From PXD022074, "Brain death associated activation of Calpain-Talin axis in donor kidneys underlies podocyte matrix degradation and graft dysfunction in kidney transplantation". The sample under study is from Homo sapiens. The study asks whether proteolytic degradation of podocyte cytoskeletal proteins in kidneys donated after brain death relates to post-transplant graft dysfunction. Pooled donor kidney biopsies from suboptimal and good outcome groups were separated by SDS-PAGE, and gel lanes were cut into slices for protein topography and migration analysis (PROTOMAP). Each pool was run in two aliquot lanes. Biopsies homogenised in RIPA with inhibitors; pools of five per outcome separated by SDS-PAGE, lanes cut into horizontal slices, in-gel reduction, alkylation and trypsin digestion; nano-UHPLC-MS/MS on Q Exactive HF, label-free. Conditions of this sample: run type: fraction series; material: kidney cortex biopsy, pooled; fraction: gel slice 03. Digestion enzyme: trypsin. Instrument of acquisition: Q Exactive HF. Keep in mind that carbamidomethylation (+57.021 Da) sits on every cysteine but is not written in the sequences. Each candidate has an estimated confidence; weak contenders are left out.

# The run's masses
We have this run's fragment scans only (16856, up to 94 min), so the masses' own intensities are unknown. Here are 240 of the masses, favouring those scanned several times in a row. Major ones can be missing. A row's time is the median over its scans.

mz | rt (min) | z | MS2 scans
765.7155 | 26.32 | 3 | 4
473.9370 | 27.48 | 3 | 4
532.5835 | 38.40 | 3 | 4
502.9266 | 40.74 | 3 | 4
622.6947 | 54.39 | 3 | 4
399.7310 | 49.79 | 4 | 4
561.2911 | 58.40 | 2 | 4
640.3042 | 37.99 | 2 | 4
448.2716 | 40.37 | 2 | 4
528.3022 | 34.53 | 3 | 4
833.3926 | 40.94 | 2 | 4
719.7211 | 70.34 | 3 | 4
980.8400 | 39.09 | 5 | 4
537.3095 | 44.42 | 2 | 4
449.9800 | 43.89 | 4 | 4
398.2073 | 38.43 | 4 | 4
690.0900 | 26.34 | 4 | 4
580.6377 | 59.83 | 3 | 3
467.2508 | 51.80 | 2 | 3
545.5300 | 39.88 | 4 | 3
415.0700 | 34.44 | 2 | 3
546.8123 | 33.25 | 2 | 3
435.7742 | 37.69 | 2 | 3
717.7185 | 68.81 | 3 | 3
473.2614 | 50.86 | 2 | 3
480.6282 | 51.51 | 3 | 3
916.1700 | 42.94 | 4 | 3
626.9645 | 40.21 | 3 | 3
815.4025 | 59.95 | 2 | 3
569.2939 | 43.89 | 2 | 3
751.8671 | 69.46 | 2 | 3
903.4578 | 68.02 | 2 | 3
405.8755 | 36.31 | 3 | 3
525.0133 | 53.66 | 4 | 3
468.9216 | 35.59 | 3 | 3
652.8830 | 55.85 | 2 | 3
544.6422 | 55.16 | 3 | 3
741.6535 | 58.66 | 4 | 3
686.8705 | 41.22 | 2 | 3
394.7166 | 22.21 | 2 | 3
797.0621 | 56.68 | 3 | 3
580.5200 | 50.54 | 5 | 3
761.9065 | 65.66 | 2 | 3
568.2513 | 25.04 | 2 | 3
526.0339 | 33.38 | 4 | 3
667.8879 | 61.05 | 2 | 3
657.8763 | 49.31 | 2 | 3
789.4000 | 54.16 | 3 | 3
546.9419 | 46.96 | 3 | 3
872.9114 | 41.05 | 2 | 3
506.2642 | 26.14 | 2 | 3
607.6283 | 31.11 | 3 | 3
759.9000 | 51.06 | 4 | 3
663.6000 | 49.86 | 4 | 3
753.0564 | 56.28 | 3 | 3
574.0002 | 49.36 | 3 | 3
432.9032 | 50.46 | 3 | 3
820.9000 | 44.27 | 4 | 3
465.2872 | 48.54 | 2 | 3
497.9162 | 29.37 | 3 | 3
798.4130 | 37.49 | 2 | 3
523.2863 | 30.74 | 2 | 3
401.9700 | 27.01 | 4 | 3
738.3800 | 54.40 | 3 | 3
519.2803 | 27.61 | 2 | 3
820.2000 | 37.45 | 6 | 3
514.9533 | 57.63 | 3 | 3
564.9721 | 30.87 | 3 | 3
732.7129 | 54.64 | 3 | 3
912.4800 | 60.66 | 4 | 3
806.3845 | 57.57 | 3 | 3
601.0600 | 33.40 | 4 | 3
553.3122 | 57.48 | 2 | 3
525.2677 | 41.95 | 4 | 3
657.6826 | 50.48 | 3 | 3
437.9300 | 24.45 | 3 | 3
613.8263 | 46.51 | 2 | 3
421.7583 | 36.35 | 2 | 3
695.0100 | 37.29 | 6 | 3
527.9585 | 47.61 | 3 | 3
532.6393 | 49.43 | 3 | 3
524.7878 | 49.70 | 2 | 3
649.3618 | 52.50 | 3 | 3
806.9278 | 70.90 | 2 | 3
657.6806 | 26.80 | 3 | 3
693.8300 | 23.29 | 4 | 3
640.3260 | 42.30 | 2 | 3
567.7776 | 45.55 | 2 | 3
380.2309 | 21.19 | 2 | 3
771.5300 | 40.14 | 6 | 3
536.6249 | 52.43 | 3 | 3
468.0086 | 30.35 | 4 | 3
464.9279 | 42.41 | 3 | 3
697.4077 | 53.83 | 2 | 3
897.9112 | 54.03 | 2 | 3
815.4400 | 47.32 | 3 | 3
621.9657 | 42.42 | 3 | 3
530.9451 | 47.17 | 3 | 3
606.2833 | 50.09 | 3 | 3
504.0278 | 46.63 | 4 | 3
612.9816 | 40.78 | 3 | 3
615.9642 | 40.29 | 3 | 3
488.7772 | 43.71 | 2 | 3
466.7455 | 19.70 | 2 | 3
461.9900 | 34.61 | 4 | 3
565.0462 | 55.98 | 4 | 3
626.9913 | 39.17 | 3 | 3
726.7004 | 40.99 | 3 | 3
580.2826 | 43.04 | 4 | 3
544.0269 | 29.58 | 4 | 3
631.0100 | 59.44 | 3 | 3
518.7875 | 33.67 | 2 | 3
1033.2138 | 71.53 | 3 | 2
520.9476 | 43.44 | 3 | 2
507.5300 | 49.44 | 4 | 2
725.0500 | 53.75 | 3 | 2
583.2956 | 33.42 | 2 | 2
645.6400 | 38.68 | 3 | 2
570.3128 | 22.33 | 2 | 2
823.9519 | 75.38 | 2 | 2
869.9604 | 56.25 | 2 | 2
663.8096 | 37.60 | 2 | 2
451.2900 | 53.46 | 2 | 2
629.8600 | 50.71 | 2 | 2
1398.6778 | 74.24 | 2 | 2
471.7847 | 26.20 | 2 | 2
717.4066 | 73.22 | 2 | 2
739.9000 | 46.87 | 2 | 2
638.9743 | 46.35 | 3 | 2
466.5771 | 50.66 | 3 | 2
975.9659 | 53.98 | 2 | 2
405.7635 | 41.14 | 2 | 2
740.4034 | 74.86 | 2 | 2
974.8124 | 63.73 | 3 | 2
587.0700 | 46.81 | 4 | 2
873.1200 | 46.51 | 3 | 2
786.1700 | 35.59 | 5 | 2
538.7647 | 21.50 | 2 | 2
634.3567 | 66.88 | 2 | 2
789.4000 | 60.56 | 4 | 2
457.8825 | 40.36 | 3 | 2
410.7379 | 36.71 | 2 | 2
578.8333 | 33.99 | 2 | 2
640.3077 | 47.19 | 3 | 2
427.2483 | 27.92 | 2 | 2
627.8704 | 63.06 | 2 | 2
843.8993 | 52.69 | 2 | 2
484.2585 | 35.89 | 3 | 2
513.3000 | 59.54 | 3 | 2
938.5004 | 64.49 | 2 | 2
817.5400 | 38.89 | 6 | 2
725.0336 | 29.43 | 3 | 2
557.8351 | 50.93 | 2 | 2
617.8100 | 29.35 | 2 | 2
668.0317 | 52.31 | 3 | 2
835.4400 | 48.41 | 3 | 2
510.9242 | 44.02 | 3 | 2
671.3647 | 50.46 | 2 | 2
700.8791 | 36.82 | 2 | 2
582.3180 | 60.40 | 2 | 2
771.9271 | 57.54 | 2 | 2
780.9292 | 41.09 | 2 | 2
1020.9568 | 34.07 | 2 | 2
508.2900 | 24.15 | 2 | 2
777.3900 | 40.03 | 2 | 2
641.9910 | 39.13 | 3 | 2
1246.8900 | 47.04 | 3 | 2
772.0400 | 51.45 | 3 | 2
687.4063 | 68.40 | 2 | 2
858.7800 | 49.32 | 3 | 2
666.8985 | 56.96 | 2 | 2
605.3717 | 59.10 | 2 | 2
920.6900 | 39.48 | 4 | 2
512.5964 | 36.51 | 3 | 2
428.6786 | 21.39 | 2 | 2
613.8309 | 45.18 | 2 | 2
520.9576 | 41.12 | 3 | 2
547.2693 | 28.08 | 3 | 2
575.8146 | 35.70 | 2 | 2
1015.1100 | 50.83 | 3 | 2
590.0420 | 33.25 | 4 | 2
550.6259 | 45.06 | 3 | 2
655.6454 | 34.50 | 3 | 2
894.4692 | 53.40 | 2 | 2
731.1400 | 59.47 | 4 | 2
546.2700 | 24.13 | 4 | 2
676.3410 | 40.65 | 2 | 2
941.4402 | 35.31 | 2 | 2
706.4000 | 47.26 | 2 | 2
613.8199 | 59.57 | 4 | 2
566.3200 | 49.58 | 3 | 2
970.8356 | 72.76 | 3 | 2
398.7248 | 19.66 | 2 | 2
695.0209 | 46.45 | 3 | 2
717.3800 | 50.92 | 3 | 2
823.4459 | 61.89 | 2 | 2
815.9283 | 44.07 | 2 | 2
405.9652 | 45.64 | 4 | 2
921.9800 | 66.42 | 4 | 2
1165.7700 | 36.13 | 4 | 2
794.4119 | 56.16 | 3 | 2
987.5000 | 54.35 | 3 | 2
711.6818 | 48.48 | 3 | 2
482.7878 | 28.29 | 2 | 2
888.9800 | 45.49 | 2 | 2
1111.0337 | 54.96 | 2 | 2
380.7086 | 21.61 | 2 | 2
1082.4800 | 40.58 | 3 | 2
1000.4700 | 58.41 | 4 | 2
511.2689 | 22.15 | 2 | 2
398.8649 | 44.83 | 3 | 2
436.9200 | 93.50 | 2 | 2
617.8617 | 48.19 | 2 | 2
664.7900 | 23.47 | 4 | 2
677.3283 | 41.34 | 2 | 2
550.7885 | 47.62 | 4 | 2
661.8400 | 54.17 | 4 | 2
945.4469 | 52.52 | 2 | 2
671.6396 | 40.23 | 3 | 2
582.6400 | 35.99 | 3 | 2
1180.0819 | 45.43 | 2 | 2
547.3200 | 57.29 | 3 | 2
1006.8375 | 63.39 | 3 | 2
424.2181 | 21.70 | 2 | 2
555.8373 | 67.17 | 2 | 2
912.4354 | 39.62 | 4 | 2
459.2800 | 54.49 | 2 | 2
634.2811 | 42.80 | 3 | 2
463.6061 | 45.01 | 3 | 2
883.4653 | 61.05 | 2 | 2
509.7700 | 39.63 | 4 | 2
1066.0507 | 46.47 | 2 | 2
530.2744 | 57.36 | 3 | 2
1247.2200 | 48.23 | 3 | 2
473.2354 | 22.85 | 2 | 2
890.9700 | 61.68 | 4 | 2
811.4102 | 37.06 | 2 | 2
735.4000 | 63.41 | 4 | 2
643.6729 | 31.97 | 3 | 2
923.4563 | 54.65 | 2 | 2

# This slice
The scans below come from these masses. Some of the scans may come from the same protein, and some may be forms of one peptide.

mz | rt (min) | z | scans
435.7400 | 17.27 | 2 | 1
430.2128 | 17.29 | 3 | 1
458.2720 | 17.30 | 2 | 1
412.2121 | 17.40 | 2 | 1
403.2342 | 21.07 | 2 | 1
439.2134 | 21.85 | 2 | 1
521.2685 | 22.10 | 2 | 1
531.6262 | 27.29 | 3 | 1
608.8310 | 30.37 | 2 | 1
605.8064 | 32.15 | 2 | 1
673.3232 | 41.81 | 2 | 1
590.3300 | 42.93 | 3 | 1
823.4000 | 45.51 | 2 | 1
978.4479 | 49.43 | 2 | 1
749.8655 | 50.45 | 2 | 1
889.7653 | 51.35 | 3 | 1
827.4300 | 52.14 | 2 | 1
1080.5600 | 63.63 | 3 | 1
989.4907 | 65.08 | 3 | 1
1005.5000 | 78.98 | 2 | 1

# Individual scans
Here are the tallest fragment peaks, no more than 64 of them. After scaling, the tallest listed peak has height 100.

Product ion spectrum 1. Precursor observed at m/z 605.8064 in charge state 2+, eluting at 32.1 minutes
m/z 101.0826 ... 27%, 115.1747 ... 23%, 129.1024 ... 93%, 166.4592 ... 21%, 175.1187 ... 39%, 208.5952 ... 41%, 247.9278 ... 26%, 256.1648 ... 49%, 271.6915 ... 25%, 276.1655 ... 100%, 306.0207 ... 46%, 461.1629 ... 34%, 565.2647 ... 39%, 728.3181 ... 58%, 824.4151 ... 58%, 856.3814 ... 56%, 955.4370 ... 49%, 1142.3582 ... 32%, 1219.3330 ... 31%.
Suggested sequence: VGVVQYSSDTR
Confidence: near certain, 99%
Fragment ions: 129.1024 [a2]; 175.1187 [y1]; 256.1648 [b3]; 276.1655 [y2]; 728.3181 [y6]; 856.3814 [y7]; 955.4370 [y8]

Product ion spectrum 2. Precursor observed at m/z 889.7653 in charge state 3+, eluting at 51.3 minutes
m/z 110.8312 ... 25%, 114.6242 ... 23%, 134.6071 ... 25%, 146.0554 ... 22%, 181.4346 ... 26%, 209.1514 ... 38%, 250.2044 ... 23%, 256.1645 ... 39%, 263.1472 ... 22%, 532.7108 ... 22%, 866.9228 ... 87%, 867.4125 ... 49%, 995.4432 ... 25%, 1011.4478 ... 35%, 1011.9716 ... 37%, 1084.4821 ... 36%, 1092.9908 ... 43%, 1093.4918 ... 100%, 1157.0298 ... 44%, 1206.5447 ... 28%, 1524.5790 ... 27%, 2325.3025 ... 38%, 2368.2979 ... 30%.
Suggested sequence: VGVVQYSSDTRTEFNLNQYYQR
Confidence: toss-up, 60%
Fragment ions: 256.1645 [b3]; 866.9228 [y13++]; 1084.4821 [y17-NH3++]; 1092.9908 [y17++]; 1093.4918 [y17++ M+1]; 1157.0298 [y18++]; 1206.5447 [y19++]

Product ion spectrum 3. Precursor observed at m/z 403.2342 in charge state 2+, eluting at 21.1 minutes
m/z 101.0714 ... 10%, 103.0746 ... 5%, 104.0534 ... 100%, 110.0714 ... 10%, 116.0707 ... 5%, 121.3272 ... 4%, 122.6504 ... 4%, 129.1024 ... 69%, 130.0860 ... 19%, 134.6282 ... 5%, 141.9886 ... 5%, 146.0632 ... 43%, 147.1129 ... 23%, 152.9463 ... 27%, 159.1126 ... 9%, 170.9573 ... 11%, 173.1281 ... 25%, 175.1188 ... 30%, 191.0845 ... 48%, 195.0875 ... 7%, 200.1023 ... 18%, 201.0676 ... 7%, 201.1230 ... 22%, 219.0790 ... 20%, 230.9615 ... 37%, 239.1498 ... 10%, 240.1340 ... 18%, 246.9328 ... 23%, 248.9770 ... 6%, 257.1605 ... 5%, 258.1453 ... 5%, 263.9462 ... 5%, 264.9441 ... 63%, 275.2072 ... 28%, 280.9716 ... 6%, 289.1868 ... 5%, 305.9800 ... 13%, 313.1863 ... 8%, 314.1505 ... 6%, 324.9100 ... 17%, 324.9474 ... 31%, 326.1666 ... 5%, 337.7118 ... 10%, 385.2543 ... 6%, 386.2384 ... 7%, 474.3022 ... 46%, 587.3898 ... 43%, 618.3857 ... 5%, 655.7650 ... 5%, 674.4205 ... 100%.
Suggested sequence: MSLAQKK
Confidence: near certain, 99%
Fragment ions: 101.0714 [imm Q]; 104.0534 [imm M]; 129.1024 [y1-H2O]; 130.0860 [y1-NH3]; 147.1129 [y1]; 173.1281 [int. SL-CO]; 191.0845 [a2]; 200.1023 [int. AQ]; 201.0676 [b2-H2O]; 201.1230 [int. SL]; 219.0790 [b2]; 257.1605 [int. QK]; 275.2072 [y2]; 313.1863 [int. LAQ]; 314.1505 [b3-H2O]; 337.7118 [y6++]; 385.2543 [y3-H2O]; 386.2384 [y3-NH3]; 474.3022 [y4]; 587.3898 [y5]; 674.4205 [y6]

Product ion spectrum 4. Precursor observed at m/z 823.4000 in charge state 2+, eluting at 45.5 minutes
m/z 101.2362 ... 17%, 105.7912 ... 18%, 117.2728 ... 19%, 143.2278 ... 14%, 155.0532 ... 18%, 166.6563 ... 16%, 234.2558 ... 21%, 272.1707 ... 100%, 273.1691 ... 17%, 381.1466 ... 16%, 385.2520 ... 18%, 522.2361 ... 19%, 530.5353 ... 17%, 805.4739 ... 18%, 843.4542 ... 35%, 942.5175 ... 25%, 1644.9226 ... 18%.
Suggested sequence: NAQDM[+15.9949]QVDETLIPR
Confidence: very likely, 90%
Fragment ions: 272.1707 [y2]; 385.2520 [y3]; 843.4542 [y7]; 942.5175 [y8]

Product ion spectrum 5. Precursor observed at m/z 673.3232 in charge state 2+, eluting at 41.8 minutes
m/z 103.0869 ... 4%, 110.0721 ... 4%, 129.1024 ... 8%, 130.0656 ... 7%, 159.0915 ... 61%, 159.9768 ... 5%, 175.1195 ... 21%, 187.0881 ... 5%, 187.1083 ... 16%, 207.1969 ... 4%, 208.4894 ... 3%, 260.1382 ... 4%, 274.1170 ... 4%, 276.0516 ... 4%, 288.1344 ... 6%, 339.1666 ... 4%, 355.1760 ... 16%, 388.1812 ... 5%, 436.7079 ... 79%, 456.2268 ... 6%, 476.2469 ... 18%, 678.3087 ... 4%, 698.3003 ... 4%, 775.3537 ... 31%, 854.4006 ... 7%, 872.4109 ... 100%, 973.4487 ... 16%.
Suggested sequence: VSWTPPSDSVDR
Confidence: near certain, 99%
Fragment ions: 159.0915 [imm W]; 175.1195 [y1]; 187.1083 [b2]; 260.1382 [int. WT-CO]; 274.1170 [int. SW]; 288.1344 [int. WT]; 355.1760 [b3-H2O]; 388.1812 [y7++]; 436.7079 [y8++]; 456.2268 [b4-H2O]; 476.2469 [y4]; 678.3087 [y6]; 775.3537 [y7]; 854.4006 [y8-H2O]; 872.4109 [y8]; 973.4487 [y9]

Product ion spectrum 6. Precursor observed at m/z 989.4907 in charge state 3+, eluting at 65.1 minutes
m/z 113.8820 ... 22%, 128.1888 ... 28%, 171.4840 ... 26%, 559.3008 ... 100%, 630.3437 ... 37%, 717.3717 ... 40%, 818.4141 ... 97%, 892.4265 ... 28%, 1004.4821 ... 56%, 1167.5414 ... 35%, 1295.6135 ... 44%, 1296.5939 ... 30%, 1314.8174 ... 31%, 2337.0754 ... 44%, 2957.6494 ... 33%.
Suggested sequence: GSPQDLVTKDITDTSIGAYWTSAPGMVR
Confidence: very likely, 90%
Fragment ions: 559.3008 [y5]; 630.3437 [y6]; 717.3717 [y7]; 818.4141 [y8]; 1004.4821 [y9]; 1167.5414 [y10]; 1295.6135 [y12]; 2337.0754 [b22]

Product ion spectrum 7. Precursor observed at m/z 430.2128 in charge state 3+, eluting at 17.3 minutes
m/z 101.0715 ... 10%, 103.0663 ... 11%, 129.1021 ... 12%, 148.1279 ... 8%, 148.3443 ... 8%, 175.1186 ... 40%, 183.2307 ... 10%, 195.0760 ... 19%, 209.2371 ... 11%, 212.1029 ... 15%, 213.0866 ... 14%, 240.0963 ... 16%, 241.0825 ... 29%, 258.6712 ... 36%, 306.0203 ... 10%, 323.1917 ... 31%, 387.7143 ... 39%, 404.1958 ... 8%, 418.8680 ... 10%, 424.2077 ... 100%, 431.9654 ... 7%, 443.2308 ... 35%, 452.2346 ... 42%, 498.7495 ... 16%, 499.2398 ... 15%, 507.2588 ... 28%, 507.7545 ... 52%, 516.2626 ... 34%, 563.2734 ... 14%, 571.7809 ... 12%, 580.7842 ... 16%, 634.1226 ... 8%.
Suggested sequence: QEQEEEGRKR
Confidence: near certain, 99%
Fragment ions: 101.0715 [a1]; 175.1186 [y1]; 240.0963 [b2-H2O]; 241.0825 [b2-NH3]; 258.6712 [y4++]; 323.1917 [y5++]; 387.7143 [y6++]; 424.2077 [prec-H2O+++]; 443.2308 [y7-H2O++]; 452.2346 [y7++]; 507.2588 [y8-H2O++]; 507.7545 [y8-NH3++]; 516.2626 [y8++]; 571.7809 [y9-H2O++]; 580.7842 [y9++]

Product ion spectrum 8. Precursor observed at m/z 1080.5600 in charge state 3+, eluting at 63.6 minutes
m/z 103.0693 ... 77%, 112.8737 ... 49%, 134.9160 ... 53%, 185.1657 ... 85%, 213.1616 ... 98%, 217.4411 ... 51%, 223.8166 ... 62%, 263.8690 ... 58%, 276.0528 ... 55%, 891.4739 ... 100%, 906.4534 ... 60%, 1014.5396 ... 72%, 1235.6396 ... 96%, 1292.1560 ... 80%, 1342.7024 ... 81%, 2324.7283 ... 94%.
Suggested sequence: IVDDLTIN[+0.9840]LCNSVKGPGDLEAPSNLVISER
Confidence: long shot, 30%
Next best: IVDDLTINLCN[+0.9840]SVKGPGDLEAPSNLVISER [long shot, 25%]
Localization is not certain.
Fragment ions (best match): 185.1657 [a2]; 213.1616 [b2]; 891.4739 [y17++]; 1014.5396 [y9]; 1235.6396 [y23++]; 1292.1560 [y24++]; 1342.7024 [y25++]

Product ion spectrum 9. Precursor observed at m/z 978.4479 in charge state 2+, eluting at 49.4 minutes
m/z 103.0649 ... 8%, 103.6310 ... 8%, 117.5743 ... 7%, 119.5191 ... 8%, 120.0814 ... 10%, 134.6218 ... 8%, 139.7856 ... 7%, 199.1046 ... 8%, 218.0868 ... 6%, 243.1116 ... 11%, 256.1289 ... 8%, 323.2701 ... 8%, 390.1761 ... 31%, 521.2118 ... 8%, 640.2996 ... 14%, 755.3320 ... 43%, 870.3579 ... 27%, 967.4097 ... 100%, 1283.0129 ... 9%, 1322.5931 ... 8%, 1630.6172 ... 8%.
Suggested sequence: FNQMLNQIPN[+0.9840]DYQSSR
Confidence: very likely, 90%
Fragment ions: 120.0814 [imm F]; 390.1761 [b3]; 521.2118 [b4]; 640.2996 [y5]; 755.3320 [y6]; 870.3579 [y7]; 967.4097 [y8]; 1322.5931 [y11]

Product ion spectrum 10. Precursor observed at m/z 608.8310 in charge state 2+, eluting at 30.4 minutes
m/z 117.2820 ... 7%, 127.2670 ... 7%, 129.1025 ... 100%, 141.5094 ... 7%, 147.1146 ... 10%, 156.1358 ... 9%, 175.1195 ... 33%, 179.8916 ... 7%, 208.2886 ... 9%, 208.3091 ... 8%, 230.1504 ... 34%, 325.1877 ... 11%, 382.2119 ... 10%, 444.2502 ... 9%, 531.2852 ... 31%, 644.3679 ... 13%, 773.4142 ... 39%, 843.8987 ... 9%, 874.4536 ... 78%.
Suggested sequence: [+42.0106]-ATKTELSPTAR
Confidence: near certain, 99%
Fragment ions: 175.1195 [y1]; 230.1504 [int. TK]; 325.1877 [b3-H2O]; 444.2502 [b4]; 531.2852 [y5]; 644.3679 [y6]; 773.4142 [b7]; 874.4536 [y8]

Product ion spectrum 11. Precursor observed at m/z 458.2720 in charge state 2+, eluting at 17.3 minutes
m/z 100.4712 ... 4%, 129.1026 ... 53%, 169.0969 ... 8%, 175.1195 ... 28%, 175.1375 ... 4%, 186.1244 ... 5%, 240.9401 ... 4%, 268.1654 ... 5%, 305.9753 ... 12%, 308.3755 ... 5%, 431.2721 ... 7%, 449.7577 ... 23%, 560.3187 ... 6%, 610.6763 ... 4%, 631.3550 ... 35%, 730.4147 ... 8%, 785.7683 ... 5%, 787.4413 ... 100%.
Suggested sequence: KGVAEQKR
Confidence: near certain, 99%
Fragment ions: 169.0969 [b2-NH3]; 175.1195 [y1]; 186.1244 [b2]; 268.1654 [b3-NH3]; 431.2721 [y3]; 449.7577 [prec-NH3++]; 560.3187 [y4]; 631.3550 [y5]; 730.4147 [y6]; 787.4413 [y7]

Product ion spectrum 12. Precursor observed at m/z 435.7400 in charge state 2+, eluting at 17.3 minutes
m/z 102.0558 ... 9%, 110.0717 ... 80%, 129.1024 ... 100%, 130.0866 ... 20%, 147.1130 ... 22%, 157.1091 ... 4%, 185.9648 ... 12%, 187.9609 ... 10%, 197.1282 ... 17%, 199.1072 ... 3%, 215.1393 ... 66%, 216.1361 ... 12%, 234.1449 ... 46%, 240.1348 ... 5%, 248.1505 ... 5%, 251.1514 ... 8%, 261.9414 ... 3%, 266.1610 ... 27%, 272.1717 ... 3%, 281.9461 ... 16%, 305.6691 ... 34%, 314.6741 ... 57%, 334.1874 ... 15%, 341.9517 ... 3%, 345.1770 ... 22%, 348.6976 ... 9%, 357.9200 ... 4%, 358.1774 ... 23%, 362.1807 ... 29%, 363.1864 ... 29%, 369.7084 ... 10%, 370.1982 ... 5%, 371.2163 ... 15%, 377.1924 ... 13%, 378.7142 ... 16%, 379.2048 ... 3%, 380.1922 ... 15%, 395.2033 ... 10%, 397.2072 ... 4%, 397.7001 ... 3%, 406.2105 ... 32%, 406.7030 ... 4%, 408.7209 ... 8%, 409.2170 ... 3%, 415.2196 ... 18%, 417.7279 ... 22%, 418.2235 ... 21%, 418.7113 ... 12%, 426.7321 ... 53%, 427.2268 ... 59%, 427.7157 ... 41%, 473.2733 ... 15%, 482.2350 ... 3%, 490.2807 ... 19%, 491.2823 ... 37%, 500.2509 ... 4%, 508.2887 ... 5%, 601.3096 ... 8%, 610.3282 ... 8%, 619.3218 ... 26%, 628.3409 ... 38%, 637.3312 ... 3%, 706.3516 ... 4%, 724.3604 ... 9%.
Suggested sequence: ELHKESK
Confidence: near certain, 99%
Fragment ions: 102.0558 [a1]; 110.0717 [imm H]; 129.1024 [y1-H2O]; 130.0866 [y1-NH3]; 147.1130 [y1]; 215.1393 [a2]; 216.1361 [y2-H2O]; 234.1449 [y2]; 251.1514 [int. LH]; 266.1610 [int. HK]; 305.6691 [y5-H2O++]; 314.6741 [y5++]; 345.1770 [y3-H2O]; 362.1807 [b3-H2O]; 363.1864 [y3]; 371.2163 [y6++]; 377.1924 [int. HKE-H2O]; 380.1922 [b3]; 395.2033 [int. HKE]; 426.7321 [prec-H2O++]; 427.2268 [prec-NH3++]; 473.2733 [y4-H2O]; 482.2350 [int. HKES]; 490.2807 [b4-H2O]; 491.2823 [y4]; 508.2887 [b4]; 610.3282 [y5-H2O]; 619.3218 [b5-H2O]; 628.3409 [y5]; 637.3312 [b5]; 706.3516 [b6-H2O]; 724.3604 [b6]

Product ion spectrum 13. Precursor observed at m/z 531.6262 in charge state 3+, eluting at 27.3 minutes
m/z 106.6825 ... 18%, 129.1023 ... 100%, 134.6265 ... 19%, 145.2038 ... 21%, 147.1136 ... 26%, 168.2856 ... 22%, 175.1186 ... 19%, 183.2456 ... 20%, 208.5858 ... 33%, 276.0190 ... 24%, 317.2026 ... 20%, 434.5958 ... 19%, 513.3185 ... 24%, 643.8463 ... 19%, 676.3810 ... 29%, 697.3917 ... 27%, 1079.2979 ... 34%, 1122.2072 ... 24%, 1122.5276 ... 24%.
Suggested sequence: not identified

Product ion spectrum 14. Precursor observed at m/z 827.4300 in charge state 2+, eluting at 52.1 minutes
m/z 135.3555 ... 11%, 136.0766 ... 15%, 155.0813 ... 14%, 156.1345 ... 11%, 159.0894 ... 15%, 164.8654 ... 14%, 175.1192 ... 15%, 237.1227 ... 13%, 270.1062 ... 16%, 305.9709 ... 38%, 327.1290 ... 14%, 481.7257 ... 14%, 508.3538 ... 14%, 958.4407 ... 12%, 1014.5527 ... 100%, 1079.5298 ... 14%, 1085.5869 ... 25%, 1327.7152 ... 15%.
Suggested sequence: GPGDLEAPSNLVISER
Confidence: very likely, 90%
Fragment ions: 155.0813 [b2]; 175.1192 [y1]; 270.1062 [int. PGD]; 327.1290 [b4]; 1014.5527 [y9]; 1085.5869 [y10]; 1327.7152 [y12]

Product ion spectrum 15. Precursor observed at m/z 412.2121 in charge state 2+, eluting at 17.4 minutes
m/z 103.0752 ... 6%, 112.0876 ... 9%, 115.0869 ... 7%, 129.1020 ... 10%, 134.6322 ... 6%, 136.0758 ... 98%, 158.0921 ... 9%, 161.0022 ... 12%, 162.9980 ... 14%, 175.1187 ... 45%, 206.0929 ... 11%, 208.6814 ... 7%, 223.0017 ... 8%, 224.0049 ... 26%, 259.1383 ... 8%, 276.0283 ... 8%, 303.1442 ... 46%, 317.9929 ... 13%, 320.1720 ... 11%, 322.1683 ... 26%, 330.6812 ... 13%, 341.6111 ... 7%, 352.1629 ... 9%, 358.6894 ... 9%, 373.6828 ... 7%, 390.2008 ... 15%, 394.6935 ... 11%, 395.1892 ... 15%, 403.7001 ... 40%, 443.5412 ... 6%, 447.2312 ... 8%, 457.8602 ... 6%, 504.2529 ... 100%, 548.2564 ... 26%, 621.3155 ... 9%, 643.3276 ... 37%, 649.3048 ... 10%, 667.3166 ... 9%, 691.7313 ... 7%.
Suggested sequence: YRGGNTR
Confidence: near certain, 99%
Fragment ions: 112.0876 [imm R-NH3]; 136.0758 [imm Y]; 158.0921 [y1-NH3]; 175.1187 [y1]; 259.1383 [y2-NH3]; 303.1442 [b2-NH3]; 320.1720 [b2]; 322.1683 [y6-NH3++]; 330.6812 [y6++]; 403.7001 [prec-NH3++]; 447.2312 [y4]; 504.2529 [y5]; 548.2564 [b5]; 643.3276 [y6-NH3]; 649.3048 [b6]

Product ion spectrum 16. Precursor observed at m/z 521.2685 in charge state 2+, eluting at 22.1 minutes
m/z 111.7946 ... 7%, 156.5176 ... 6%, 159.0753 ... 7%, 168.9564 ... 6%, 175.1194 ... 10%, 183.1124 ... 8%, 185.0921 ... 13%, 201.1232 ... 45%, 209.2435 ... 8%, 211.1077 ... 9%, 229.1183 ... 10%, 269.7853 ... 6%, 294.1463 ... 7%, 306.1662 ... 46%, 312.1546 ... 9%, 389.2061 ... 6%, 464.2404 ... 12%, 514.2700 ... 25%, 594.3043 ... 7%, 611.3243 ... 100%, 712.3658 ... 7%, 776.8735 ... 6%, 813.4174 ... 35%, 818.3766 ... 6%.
Suggested sequence: EVTTPPNQR
Confidence: near certain, 99%
Fragment ions: 175.1194 [y1]; 201.1232 [a2]; 211.1077 [b2-H2O]; 229.1183 [b2]; 306.1662 [y5++]; 312.1546 [b3-H2O]; 514.2700 [y4]; 594.3043 [y5-NH3]; 611.3243 [y5]; 712.3658 [y6]; 813.4174 [y7]

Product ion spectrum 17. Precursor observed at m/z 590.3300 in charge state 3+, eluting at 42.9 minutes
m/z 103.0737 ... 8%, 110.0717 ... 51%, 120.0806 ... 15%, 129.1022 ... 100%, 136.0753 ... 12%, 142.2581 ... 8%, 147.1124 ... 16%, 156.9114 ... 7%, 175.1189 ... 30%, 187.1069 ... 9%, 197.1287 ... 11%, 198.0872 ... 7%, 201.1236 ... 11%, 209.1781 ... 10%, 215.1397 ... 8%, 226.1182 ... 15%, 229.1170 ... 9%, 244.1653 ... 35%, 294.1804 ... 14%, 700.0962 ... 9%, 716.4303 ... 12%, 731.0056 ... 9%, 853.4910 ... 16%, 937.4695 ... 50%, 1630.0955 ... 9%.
Suggested sequence: none found

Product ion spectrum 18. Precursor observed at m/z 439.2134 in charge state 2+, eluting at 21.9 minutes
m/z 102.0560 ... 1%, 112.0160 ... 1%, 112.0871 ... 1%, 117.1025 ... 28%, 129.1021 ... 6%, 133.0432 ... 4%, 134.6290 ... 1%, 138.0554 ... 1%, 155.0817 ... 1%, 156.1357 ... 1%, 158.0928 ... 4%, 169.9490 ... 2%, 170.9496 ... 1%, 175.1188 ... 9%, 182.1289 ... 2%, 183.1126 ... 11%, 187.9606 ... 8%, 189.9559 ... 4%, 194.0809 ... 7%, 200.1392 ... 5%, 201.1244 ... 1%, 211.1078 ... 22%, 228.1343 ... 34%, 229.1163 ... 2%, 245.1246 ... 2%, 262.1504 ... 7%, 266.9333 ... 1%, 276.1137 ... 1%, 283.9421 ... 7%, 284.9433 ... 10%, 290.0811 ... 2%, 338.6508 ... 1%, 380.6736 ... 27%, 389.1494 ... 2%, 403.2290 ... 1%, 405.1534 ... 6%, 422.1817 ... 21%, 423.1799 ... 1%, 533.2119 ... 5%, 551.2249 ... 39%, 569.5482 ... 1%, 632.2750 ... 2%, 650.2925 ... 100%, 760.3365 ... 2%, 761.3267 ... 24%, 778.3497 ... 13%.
Suggested sequence: VQVECSR
Confidence: near certain, 99%
Fragment ions: 102.0560 [imm E]; 112.0871 [imm R-NH3]; 133.0432 [imm C(cam)]; 158.0928 [y1-NH3]; 175.1188 [y1]; 200.1392 [a2]; 201.1244 [int. VE-CO]; 211.1078 [b2-NH3]; 228.1343 [b2]; 229.1163 [int. VE]; 245.1246 [y2-NH3]; 262.1504 [y2]; 276.1137 [y4++]; 290.0811 [int. EC]; 380.6736 [y6-H2O++]; 389.1494 [int. VEC]; 405.1534 [y3-NH3]; 422.1817 [y3]; 533.2119 [y4-H2O]; 551.2249 [y4]; 650.2925 [y5]; 760.3365 [y6-H2O]; 761.3267 [y6-NH3]; 778.3497 [y6]

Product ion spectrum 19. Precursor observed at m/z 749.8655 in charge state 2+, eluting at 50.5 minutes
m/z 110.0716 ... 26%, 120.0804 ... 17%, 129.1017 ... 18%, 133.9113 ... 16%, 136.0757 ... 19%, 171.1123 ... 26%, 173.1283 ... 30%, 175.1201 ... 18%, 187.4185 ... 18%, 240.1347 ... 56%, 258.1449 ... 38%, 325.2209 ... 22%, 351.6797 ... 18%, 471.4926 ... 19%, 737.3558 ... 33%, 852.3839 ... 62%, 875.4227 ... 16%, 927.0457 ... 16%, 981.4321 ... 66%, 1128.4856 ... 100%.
Suggested sequence: LGSLFEDTCVTTR
Confidence: near certain, 99%
Fragment ions: 120.0804 [imm F]; 171.1123 [b2]; 175.1201 [y1]; 240.1347 [b3-H2O]; 258.1449 [b3]; 737.3558 [y6]; 852.3839 [y7]; 981.4321 [y8]; 1128.4856 [y9]

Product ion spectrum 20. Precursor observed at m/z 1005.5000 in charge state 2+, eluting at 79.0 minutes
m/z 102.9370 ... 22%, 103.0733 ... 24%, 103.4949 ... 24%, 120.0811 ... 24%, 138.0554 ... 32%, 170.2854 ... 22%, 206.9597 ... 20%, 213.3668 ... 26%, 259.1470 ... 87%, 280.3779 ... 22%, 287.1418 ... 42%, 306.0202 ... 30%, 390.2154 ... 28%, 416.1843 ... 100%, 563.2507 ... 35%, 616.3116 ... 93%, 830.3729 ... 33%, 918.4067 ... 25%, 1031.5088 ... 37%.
Suggested sequence: [+26.0157]-IM[+15.9949]EFTTTLLNTSPEGWK
Confidence: toss-up, 40%
Fragment ions: 120.0811 [imm F]; 259.1470 [a2]; 287.1418 [b2]; 390.2154 [y3]; 416.1843 [b3]; 563.2507 [b4]; 616.3116 [y5]; 1031.5088 [y9]

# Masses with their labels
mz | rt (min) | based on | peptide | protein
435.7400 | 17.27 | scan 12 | ELHKESK | PRKDC
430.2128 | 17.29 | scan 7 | QEQEEEGRKR | ACOT7
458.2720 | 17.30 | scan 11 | KGVAEQKR | PRKDC
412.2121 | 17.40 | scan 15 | YRGGNTR | COL12A1
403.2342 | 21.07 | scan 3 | MSLAQKK | RPL5
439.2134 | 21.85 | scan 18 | VQVECSR | COL12A1
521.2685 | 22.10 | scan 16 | EVTTPPNQR | COL12A1
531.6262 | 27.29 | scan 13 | not assigned | -
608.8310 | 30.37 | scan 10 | [+42.0106]-ATKTELSPTAR | SLC17A3
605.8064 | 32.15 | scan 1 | VGVVQYSSDTR | COL12A1
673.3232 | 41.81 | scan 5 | VSWTPPSDSVDR | COL12A1
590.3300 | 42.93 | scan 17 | not assigned | -
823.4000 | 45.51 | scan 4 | NAQDM[+15.9949]QVDETLIPR | SLC17A3
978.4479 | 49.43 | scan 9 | FNQMLNQIPN[+0.9840]DYQSSR | COL12A1
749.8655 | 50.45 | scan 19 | LGSLFEDTCVTTR | SLCO4C1
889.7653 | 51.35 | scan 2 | VGVVQYSSDTRTEFNLNQYYQR (uncertain) | COL12A1, if the peptide is right
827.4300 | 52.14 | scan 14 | GPGDLEAPSNLVISER | COL12A1
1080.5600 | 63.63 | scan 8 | IVDDLTIN[+0.9840]LCNSVKGPGDLEAPSNLVISER (only a guess) | COL12A1, if the peptide is right
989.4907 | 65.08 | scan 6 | GSPQDLVTKDITDTSIGAYWTSAPGMVR | COL12A1
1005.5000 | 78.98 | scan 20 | [+26.0157]-IM[+15.9949]EFTTTLLNTSPEGWK (only a guess) | PRKDC, if the peptide is right

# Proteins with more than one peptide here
- Scans 1, 5, 6, 9, 14, 15, 16 and 18: 8 peptides of Collagen alpha-1(XII) chain (COL12A1, Q99715). These scans cover residues 179-189, 427-433, 767-775, 906-933, 1381-1396, 1403-1414, 2396-2402 and 2923-2938 of its 3063 residues. Scans 2 and 8 may belong here too.
- Scans 4 and 10: 2 peptides of Sodium-dependent phosphate transport protein 4 (SLC17A3, O00476). These scans cover residues 2-12 and 16-29 of its 420 residues.
- Scans 11 and 12: 2 peptides of DNA-dependent protein kinase catalytic subunit (PRKDC, P78527). These scans cover residues 2746-2753 and 3261-3267 of its 4128 residues. Scan 20 may belong here too.